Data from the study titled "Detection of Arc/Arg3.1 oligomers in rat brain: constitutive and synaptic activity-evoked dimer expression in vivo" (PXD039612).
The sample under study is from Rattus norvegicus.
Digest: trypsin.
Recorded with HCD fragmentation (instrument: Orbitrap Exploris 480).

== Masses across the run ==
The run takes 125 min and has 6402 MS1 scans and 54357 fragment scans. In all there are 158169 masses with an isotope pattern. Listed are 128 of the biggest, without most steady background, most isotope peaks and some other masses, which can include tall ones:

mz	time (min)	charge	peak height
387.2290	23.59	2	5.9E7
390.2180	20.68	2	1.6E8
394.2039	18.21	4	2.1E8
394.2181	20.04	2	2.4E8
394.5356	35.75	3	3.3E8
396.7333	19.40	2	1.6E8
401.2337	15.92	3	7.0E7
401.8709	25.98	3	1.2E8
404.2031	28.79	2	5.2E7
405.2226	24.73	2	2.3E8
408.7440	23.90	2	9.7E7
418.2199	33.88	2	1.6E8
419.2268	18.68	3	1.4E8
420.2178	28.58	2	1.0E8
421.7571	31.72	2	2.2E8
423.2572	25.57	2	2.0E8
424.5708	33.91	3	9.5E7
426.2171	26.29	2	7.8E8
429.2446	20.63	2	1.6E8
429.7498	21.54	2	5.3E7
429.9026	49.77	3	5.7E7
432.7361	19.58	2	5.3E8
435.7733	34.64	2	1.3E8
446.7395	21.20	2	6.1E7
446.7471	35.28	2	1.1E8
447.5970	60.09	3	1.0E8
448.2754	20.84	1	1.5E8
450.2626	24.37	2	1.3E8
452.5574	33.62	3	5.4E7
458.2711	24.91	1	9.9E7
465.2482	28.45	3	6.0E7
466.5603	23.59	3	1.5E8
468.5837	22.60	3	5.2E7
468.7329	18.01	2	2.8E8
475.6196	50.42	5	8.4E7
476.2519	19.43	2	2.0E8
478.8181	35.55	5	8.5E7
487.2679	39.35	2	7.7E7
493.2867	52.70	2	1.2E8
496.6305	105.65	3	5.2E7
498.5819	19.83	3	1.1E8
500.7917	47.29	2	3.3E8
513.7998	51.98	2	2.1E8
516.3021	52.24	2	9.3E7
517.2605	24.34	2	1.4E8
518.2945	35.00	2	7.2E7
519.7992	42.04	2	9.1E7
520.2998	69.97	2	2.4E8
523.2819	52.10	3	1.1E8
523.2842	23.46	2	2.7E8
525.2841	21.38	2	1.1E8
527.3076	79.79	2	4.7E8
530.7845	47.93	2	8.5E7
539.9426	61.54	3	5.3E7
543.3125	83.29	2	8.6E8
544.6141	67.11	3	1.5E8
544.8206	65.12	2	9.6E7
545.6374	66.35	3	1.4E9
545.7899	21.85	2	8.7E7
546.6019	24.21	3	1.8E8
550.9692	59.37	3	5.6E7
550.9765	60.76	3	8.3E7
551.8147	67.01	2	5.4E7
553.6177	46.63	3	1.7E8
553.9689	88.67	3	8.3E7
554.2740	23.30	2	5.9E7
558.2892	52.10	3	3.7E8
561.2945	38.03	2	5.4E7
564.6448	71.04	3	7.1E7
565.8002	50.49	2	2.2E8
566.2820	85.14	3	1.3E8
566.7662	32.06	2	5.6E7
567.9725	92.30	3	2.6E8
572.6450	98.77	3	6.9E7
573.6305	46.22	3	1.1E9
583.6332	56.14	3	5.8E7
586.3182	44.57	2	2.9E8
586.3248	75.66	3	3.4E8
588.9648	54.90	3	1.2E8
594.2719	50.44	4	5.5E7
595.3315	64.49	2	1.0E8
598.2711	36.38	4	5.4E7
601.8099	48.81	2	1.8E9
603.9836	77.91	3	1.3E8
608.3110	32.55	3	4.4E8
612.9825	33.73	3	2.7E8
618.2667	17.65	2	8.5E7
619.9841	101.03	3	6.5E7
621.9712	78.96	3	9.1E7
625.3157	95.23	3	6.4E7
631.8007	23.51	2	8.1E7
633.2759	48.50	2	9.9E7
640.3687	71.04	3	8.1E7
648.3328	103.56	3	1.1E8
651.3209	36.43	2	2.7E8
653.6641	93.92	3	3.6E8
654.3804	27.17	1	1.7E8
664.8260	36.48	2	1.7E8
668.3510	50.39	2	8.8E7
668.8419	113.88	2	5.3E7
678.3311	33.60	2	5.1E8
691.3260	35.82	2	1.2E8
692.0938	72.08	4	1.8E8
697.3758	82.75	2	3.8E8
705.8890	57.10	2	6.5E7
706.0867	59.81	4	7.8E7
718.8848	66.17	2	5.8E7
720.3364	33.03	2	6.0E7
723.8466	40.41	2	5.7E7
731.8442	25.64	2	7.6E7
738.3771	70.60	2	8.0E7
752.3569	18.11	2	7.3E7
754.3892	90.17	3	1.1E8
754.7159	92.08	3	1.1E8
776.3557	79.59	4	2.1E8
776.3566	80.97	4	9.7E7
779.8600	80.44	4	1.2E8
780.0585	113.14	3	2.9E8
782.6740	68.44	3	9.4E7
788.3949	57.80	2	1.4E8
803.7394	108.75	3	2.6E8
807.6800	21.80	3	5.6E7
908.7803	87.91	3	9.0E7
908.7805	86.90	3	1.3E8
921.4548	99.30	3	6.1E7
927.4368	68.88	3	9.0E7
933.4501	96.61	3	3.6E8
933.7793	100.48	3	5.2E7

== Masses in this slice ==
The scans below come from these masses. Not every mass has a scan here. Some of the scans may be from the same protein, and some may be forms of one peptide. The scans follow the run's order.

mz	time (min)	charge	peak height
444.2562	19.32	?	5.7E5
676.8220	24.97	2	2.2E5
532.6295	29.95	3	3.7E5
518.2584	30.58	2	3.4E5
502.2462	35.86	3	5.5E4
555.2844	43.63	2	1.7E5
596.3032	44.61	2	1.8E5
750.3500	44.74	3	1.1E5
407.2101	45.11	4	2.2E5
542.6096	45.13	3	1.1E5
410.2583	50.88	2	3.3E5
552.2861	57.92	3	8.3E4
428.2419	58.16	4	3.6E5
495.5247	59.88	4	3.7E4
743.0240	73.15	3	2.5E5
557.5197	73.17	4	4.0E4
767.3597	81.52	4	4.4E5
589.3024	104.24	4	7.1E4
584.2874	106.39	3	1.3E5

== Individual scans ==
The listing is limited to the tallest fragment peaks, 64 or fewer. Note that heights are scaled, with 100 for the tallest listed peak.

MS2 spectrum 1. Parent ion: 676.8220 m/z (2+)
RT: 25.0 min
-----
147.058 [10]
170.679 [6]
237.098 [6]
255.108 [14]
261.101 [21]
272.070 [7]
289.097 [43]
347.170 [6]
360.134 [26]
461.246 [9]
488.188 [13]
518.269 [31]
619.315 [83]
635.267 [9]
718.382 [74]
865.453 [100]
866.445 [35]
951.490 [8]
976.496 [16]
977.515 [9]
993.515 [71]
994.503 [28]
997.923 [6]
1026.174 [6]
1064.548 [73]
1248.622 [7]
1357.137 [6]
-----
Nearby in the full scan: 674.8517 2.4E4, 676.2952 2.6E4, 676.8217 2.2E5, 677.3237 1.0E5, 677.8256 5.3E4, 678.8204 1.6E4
Annotated peaks:
461.246: y4
518.269: y5 +G
619.315: y6 +T
718.382: y7 +V
865.453: y8 +F
993.515: y9 +Q
1064.548: y10 +A
289.097: b2 +NC[+71.0371]
360.134: b3 +A
488.188: b4 +Q
635.267: b5 +F
976.496: y9-17
272.070: b2-17
261.101: a2
347.170: int AQF
Best match: NC[+71.0371]AQFVTGSQAR
Match confidence: 75%
Other contenders: something unlisted, 25%

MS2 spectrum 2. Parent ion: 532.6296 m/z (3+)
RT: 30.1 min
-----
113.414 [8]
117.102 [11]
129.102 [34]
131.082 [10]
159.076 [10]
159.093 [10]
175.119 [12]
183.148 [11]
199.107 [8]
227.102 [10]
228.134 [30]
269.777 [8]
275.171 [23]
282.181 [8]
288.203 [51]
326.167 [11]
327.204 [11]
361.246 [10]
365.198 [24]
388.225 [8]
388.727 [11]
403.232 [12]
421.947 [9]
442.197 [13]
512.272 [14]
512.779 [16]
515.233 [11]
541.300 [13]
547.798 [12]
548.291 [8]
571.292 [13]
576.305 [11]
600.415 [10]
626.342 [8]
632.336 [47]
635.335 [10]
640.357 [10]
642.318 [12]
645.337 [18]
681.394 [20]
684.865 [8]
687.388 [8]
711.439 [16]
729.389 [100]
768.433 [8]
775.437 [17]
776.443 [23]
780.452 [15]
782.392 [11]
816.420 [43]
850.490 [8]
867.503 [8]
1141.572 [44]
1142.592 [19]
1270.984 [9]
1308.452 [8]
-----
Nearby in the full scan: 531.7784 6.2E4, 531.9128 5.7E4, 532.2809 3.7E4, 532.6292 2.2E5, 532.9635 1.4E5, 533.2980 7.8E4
Annotated peaks:
175.119: y1 +R
288.203: y2 +I
403.232: y3 +D
632.336: y5 +TQ
729.389: y6 +P
365.198: y6^2
816.420: y7 +S
1141.572: y10 +PEV
571.292: y10^2
635.335: y11^2 +K
684.865: y12^2 +V
228.134: b2 +VQ
327.204: b3 +V
681.394: b6 +KPE
780.452: b7 +V
867.503: b8 +S
626.342: y11-18^2
199.107: int PT
227.102: int PE
Best match: VQVKPEVSPTQDIR
Match confidence: 99%

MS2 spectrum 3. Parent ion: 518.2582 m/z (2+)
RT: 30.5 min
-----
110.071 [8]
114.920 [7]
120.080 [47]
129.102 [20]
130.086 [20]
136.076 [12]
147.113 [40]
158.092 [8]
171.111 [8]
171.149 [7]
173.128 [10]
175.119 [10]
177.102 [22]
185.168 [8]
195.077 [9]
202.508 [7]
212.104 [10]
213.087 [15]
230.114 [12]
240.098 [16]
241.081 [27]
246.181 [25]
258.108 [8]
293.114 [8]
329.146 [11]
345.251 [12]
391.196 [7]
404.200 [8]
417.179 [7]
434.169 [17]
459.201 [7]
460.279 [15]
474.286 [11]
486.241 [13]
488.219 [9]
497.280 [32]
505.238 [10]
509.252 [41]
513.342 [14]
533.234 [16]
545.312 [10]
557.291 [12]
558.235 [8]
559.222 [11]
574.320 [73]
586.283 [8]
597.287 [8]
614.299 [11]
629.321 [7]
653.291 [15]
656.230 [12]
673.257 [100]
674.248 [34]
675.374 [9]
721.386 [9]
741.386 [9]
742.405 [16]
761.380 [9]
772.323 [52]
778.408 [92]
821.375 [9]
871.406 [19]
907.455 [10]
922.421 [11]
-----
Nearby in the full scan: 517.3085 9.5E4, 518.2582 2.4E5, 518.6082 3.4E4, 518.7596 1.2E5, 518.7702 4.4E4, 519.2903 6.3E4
Annotated peaks:
147.113: y1 +K
246.181: y2 +V
345.251: y3 +V
460.279: y4 +D
574.320: y5 +N
721.386: y6 +F
778.408: y7 +G
907.455: y8 +E
258.108: b2 +QE
129.102: y1-18
130.086: y1-17
557.291: y5-17
761.380: y7-17
240.098: b2-18
241.081: b2-17
558.235: b5-18
559.222: b5-17
673.257: b6-18
674.248: b6-17
772.323: b7-18
871.406: b8-18
230.114: a2
509.252: prec-18^2
329.146: int NDV
434.169: int GFND
120.080: F immonium
Best match: QEGFNDVVK
Match confidence: 99%

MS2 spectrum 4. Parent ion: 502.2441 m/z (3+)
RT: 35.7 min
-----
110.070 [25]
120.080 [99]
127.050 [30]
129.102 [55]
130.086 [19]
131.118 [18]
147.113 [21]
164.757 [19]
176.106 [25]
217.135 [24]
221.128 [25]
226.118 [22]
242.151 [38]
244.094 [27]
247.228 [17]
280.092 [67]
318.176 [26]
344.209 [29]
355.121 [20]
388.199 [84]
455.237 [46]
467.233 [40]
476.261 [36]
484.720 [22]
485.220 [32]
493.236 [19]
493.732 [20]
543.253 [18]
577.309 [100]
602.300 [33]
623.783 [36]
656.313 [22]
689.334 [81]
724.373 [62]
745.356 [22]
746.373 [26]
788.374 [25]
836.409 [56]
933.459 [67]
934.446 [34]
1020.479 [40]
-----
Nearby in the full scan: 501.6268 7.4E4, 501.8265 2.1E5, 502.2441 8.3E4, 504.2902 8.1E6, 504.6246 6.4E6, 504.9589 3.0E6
Annotated peaks:
147.113: y1 +K
318.176: y3 +GN
455.237: y4 +H
602.300: y5 +F
689.334: y6 +S
836.409: y7 +F
933.459: y8 +P
467.233: y8^2
1020.479: y9 +S
242.151: b2 +LQ
129.102: y1-18
130.086: y1-17
623.783: y11-17^2
244.094: int QD
110.070: H immonium
120.080: F immonium
Best match: LQQDSPFSFHGNK
Match confidence: 99%

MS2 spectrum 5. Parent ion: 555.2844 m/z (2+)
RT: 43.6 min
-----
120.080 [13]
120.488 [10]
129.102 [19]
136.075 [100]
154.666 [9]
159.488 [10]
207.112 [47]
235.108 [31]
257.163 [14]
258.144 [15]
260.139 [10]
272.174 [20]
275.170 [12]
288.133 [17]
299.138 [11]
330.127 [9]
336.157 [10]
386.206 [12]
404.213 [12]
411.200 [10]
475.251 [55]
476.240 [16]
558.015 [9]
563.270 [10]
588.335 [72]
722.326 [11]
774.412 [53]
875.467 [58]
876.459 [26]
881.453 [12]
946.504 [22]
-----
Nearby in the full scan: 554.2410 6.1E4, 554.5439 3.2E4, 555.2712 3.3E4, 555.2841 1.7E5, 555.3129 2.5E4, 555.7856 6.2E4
Annotated peaks:
275.170: y2 +QK
404.213: y3 +E
475.251: y4 +A
588.335: y5 +L
774.412: y6 +W
875.467: y7 +T
946.504: y8 +A
235.108: b2 +YA
336.157: b3 +T
129.102: y1-18
257.163: y2-18
258.144: y2-17
386.206: y3-18
207.112: a2
260.139: int TW-28
288.133: int TW
136.075: Y immonium
Best match: YATWLAEQK
Match confidence: 99%

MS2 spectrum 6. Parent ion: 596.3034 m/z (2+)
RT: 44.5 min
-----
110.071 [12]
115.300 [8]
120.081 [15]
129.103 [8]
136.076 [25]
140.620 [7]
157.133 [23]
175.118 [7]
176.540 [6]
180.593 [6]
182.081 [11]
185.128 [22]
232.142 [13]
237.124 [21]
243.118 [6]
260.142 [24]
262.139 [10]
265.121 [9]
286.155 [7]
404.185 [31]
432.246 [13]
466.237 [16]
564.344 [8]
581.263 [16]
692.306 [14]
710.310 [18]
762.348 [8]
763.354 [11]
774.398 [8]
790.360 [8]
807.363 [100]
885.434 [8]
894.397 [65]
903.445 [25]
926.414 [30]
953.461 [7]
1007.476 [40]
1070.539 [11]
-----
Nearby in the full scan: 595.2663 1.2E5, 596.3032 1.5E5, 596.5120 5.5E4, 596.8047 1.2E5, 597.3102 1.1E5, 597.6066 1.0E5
Annotated peaks:
175.118: y1 +R
466.237: y3 +YQ
581.263: y4 +D
710.310: y5 +E
807.363: y6 +P
404.185: y6^2
894.397: y7 +S
1007.476: y8 +L
185.128: b2 +AL
286.155: y2-17
692.306: y5-18
157.133: a2
136.076: Y immonium
Best match: ALLSPEDYQR
Match confidence: 99%

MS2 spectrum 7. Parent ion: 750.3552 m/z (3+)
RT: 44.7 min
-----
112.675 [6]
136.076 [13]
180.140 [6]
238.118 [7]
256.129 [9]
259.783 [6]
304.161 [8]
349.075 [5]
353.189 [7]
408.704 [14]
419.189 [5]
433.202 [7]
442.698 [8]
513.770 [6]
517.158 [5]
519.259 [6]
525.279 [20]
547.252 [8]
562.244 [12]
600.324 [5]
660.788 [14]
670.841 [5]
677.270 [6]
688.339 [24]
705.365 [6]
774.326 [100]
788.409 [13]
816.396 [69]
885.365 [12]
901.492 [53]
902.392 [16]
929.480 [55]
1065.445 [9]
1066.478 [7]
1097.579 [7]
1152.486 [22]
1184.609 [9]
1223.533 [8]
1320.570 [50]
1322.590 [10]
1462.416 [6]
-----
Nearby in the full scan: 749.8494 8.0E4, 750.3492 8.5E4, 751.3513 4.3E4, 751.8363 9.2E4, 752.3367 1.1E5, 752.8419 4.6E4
Annotated peaks:
304.161: y2 +ER
433.202: y3 +E
562.244: y4 +E
677.270: y5 +D
774.326: y6 +P
902.392: y7 +Q
1065.445: y8 +Y
1152.486: y9 +S
1223.533: y10 +A
1320.570: y11 +P
660.788: y11^2
525.279: b5
688.339: b6 +Y
816.396: b7 +Q
408.704: b7^2
929.480: b8 +I
513.770: b9^2 +P
1097.579: b10 +A
1184.609: b11 +S
885.365: y7-17
442.698: y7-18^2
788.409: a7
901.492: a8
238.118: int PAS-18
256.129: int PAS
419.189: int PASY
547.252: int PASYQ
136.076: Y immonium
Best match: ARPEAYQIPASYQPDEEER
Match confidence: 99%

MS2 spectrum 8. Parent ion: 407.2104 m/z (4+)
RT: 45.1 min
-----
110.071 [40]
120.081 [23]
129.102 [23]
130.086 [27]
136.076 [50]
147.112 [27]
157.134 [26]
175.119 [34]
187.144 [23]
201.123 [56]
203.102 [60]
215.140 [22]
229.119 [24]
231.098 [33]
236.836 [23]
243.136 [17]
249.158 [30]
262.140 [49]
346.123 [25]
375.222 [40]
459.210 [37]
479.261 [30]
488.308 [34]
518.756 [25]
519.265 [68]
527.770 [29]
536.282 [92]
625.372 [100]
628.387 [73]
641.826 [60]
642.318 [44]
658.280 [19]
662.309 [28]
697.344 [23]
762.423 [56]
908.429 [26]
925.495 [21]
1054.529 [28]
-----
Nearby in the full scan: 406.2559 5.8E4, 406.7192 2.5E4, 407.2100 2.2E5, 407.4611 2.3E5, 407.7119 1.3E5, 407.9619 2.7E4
Annotated peaks:
147.112: y1 +K
262.140: y2 +D
375.222: y3 +L
488.308: y4 +L
625.372: y5 +H
762.423: y6 +H
925.495: y7 +Y
1054.529: y8 +E
527.770: y8^2
641.826: y10^2 +DL
215.140: b2 +LT
459.210: b4 +ED
129.102: y1-18
130.086: y1-17
518.756: y8-18^2
519.265: y8-17^2
697.344: y11-18^2
187.144: a2
201.123: int DL-28
203.102: int TE-28
229.119: int DL
231.098: int TE
243.136: int LE
346.123: int TED
479.261: int HLLD
110.071: H immonium
136.076: Y immonium
Best match: LTEDLEYHHLLDK
Match confidence: 99%

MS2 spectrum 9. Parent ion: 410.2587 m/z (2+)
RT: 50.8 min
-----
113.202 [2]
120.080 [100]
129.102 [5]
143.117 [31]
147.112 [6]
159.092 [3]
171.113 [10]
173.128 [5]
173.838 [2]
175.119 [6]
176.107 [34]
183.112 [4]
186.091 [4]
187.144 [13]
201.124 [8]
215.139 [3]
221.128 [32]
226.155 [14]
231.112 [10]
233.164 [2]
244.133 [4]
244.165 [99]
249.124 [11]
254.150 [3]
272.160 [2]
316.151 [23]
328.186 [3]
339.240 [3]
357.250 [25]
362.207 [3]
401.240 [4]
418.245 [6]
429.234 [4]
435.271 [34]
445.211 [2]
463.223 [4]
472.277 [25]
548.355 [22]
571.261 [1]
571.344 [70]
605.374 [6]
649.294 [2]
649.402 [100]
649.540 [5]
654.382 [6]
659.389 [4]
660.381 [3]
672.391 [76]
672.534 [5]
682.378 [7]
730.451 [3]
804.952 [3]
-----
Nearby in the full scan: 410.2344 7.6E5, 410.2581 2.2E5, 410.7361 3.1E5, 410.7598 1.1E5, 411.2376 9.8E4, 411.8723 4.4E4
Annotated peaks:
175.119: y1 +R
435.271: y3 +FI
548.355: y4 +I
649.402: y5 +T
171.113: b2 +AV
272.160: b3 +T
418.245: y3-17
254.150: b3-18
143.117: a2
244.165: a3
173.128: int VT-28
183.112: int VT-18
187.144: int TI-28
201.124: int VT
215.139: int TI
362.207: int TIF
120.080: F immonium
Best match: AVTIFIR
Match confidence: 40%
Other contenders: something unlisted, 60%

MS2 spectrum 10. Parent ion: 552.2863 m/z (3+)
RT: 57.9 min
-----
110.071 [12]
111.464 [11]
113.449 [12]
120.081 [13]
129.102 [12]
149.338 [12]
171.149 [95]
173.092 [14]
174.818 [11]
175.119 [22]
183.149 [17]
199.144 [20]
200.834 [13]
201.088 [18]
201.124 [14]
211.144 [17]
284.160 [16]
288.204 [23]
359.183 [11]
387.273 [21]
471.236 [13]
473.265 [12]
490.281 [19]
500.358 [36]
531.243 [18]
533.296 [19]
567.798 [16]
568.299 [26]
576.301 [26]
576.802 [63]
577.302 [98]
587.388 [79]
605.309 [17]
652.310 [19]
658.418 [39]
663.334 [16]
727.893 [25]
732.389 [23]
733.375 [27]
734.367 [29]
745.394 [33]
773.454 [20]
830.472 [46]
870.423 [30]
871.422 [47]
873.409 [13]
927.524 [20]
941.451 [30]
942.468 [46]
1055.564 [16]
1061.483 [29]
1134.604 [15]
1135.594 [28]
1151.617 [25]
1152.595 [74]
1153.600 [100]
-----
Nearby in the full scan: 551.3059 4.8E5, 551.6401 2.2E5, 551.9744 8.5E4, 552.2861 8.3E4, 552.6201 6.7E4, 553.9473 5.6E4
Annotated peaks:
175.119: y1 +R
288.204: y2 +L
387.273: y3 +V
500.358: y4 +L
587.388: y5 +S
658.418: y6 +A
773.454: y7 +D
830.472: y8 +G
927.524: y9 +P
727.893: y14^2
201.088: b2 +AE
173.092: a2
Best match: AELQNDGPGDASLVLR
Match confidence: 99%

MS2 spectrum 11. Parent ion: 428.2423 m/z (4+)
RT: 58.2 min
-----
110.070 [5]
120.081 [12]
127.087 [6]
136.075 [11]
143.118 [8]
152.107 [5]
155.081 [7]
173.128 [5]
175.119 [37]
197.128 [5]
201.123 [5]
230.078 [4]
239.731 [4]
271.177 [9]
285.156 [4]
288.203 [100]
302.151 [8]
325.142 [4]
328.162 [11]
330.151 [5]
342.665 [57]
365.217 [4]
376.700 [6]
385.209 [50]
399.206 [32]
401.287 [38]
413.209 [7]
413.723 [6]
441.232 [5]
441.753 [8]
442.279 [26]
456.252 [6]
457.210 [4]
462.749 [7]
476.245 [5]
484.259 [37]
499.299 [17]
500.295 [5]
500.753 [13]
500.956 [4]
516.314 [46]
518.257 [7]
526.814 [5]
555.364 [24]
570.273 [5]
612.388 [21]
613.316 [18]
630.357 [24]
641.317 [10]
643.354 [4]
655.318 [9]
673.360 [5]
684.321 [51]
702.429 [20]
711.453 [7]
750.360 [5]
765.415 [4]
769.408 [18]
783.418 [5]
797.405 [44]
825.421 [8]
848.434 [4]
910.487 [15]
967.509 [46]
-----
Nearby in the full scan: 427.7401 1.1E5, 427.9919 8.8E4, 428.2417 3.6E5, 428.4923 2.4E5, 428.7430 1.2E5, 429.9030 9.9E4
Annotated peaks:
175.119: y1 +R
288.203: y2 +I
401.287: y3 +I
516.314: y4 +D
630.357: y5 +N
441.232: b3 +FRH
570.273: b4 +E
684.321: b5 +N
342.665: b5^2
797.405: b6 +I
399.206: b6^2
910.487: b7 +I
967.509: b8 +G
484.259: b8^2
271.177: y2-17
769.408: a6
230.078: int ND
285.156: int GIN
110.070: H immonium
120.081: F immonium
Best match: FRHENIIGINDIIR
Match confidence: 99%

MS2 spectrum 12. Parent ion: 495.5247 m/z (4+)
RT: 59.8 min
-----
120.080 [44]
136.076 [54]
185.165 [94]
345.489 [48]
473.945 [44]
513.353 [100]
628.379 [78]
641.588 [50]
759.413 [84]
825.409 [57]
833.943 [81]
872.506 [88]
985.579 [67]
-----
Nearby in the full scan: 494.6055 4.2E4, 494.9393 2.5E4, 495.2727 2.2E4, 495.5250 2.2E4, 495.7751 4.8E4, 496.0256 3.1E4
Annotated peaks:
513.353: y4
628.379: y5 +D
759.413: y6 +M
872.506: y7 +L
985.579: y8 +I
185.165: a2
Best match: IVTGGSDNHLILMDLRPK
Match confidence: 90%

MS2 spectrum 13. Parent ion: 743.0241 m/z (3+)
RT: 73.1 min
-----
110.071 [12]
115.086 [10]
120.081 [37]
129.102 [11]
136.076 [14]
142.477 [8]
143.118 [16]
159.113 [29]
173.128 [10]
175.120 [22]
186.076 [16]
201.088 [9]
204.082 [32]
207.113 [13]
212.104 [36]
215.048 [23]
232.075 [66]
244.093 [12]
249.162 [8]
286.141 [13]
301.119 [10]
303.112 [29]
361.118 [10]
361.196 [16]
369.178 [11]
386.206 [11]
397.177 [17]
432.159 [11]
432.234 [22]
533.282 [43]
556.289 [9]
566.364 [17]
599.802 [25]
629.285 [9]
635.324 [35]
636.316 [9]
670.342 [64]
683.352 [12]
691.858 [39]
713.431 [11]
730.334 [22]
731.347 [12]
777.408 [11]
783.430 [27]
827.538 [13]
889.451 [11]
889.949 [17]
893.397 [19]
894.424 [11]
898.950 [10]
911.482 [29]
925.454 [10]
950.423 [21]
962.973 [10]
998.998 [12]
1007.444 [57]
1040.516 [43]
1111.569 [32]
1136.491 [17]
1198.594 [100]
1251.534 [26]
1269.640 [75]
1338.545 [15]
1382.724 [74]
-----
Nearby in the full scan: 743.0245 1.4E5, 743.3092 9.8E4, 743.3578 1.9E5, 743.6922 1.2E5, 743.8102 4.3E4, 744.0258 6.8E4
Annotated peaks:
175.120: y1 +R
361.196: y2 +W
432.234: y3 +A
533.282: y4 +T
670.342: y5 +H
783.430: y6 +L
911.482: y7 +Q
1040.516: y8 +E
1111.569: y9 +A
556.289: y9^2
1198.594: y10 +S
599.802: y10^2
1269.640: y11 +A
635.324: y11^2
1382.724: y12 +L
691.858: y12^2
962.973: y17^2
232.075: b2 +AC[+57.0215]
303.112: b3 +A
432.159: b4 +E
683.352: y12-17^2
889.451: y16-18^2
889.949: y16-17^2
204.082: a2
201.088: int AE
244.093: int QD
286.141: int DGI
361.118: int C[+57.0215]AE
110.071: H immonium
Best match: AC[+57.0215]AEQDGILASAEQLHTAWR
Match confidence: 99%

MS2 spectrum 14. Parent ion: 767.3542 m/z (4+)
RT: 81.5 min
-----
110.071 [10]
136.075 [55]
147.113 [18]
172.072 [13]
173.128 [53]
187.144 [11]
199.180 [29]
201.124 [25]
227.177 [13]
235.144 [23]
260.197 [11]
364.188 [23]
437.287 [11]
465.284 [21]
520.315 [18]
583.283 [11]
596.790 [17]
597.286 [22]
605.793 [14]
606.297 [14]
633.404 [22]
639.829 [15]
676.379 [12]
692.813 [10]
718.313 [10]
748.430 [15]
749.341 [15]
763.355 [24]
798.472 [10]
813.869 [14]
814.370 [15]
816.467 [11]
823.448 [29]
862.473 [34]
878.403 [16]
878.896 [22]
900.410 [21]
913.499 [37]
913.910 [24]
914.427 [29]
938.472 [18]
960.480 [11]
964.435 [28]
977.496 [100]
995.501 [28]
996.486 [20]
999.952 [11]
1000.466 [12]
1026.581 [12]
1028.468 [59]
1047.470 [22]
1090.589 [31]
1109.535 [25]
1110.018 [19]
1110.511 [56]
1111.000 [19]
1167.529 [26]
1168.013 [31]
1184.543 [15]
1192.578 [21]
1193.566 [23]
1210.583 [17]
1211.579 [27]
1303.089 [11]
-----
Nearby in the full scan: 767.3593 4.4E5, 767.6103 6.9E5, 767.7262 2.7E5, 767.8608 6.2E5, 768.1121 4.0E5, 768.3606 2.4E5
Annotated peaks:
763.355: y7
900.410: y8 +H
1047.470: y9 +F
1184.543: y10 +H
692.813: y12^2 +EA
749.341: y13^2 +L
813.869: y14^2 +E
878.403: y15^2 +E
913.910: y16^2 +A
964.435: y17^2 +T
999.952: y18^2 +A
1028.468: y19^2 +G
1110.018: y20^2 +Y
1167.529: y21^2 +D
201.124: b2 +SI
364.188: b3 +Y
173.128: a2
110.071: H immonium
136.075: Y immonium
814.370: y14^2 isotope
Best match: SIYVGNVDYGATAEELEAHFHGC[+57.0215]GSVNR[+14.0157]
Match confidence: 80%
Other contenders: something unlisted, 20%

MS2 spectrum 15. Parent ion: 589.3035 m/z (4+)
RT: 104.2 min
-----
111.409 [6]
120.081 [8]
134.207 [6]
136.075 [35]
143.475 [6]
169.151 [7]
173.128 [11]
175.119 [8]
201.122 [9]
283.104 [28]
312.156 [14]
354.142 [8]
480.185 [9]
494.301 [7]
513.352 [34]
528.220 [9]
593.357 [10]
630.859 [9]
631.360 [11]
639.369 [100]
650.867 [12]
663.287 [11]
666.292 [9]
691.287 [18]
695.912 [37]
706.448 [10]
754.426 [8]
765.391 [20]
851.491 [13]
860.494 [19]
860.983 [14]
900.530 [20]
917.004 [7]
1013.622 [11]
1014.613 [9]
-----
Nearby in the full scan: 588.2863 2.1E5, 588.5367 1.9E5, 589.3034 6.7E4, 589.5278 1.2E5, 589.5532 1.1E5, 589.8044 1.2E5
Annotated peaks:
494.301: y4
593.357: y5 +V
706.448: y6 +L
900.530: y8 +GH
1013.622: y9 +L
650.867: y12^2 +DTA
528.220: b4
691.287: b5 +Y
663.287: a5
120.081: F immonium
136.075: Y immonium
Best match: EHFNYYSLDTALGHLVFSLK
Match confidence: 90%

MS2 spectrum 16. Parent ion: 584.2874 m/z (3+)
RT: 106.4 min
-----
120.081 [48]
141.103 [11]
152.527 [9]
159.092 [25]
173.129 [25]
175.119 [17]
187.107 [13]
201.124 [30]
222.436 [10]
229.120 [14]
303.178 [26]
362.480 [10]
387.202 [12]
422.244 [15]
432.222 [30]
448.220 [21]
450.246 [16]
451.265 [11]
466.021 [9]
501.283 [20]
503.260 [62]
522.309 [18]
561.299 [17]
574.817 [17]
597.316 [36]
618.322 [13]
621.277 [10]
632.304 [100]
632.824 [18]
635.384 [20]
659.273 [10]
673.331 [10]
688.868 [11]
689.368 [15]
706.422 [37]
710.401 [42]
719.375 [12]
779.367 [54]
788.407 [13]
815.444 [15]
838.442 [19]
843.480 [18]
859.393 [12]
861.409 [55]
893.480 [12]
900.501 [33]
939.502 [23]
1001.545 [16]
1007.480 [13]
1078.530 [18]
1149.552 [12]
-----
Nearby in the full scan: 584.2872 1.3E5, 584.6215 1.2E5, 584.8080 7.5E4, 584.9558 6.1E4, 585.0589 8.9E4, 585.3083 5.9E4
Annotated peaks:
175.119: y1 +R
303.178: y3 +GA
432.222: y4 +E
503.260: y5 +A
632.304: y6 +E
779.367: y7 +F
1007.480: y9 +DL
1078.530: y10 +A
1149.552: y11 +A
201.124: b2 +SL
387.202: b3 +W
673.331: b6 +SQA
859.393: b8 +AD
173.129: a2
120.081: F immonium
159.092: W immonium
Best match: SLWSQAADLFEAEGAR
Match confidence: 99%
Probable co-eluting peptide: DLTQLFGFAR (2+, m/z 584.31): b2 229.120, y4 450.246, y5 597.316, y6 710.401, y8 939.502

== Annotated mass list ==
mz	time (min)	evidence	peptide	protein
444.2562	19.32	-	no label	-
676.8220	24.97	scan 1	NC[+71.0371]AQFVTGSQAR (uncertain)	Atp5pd, if the peptide is right
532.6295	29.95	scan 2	VQVKPEVSPTQDIR	Rbck1
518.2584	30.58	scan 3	QEGFNDVVK	Qrsl1
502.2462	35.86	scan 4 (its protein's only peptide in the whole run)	LQQDSPFSFHGNK	Nup50 (rests on one peptide)
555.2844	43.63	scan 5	YATWLAEQK	Rbck1
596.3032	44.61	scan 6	ALLSPEDYQR	Rbck1
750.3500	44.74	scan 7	ARPEAYQIPASYQPDEEER	Rbck1
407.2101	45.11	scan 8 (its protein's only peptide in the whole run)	LTEDLEYHHLLDK	Osbp2 (rests on one peptide)
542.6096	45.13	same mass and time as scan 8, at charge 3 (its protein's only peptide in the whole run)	LTEDLEYHHLLDK	Osbp2 (rests on one peptide)
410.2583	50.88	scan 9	AVTIFIR (only a guess)	Cct5, if the peptide is right
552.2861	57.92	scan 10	AELQNDGPGDASLVLR	Hapln4
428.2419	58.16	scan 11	FRHENIIGINDIIR	Mapk1
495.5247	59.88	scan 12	IVTGGSDNHLILMDLRPK	Shmt1
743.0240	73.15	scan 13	AC[+57.0215]AEQDGILASAEQLHTAWR	Hapln4
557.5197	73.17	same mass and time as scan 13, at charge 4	AC[+57.0215]AEQDGILASAEQLHTAWR	Hapln4
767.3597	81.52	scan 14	SIYVGNVDYGATAEELEAHFHGC[+57.0215]GSVNR[+14.0157] (uncertain)	Pabpn1, if the peptide is right
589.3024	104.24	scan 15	EHFNYYSLDTALGHLVFSLK	Rap1gap
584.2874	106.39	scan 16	SLWSQAADLFEAEGAR	Qrsl1

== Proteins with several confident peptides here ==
- Scans 2, 5, 6 and 7: 4 peptides of RanBP-type and C3HC4-type zinc finger-containing protein 1 (Rbck1, Q62921). These scans cover residues 30-38, 43-56, 217-235 and 341-350 of its 508 residues.
- Scans 3 and 16: 2 peptides of Glutamyl-tRNA(Gln) amidotransferase subunit A, mitochondrial (Qrsl1, Q5FWT5). These scans cover residues 292-307 and 363-371 of its 525 residues.
- Scans 10 and 13: 2 peptides of Hyaluronan and proteoglycan link protein 4 (Hapln4, A0ABK0LGA2). These scans cover residues 226-241 and 294-313 of its 509 residues.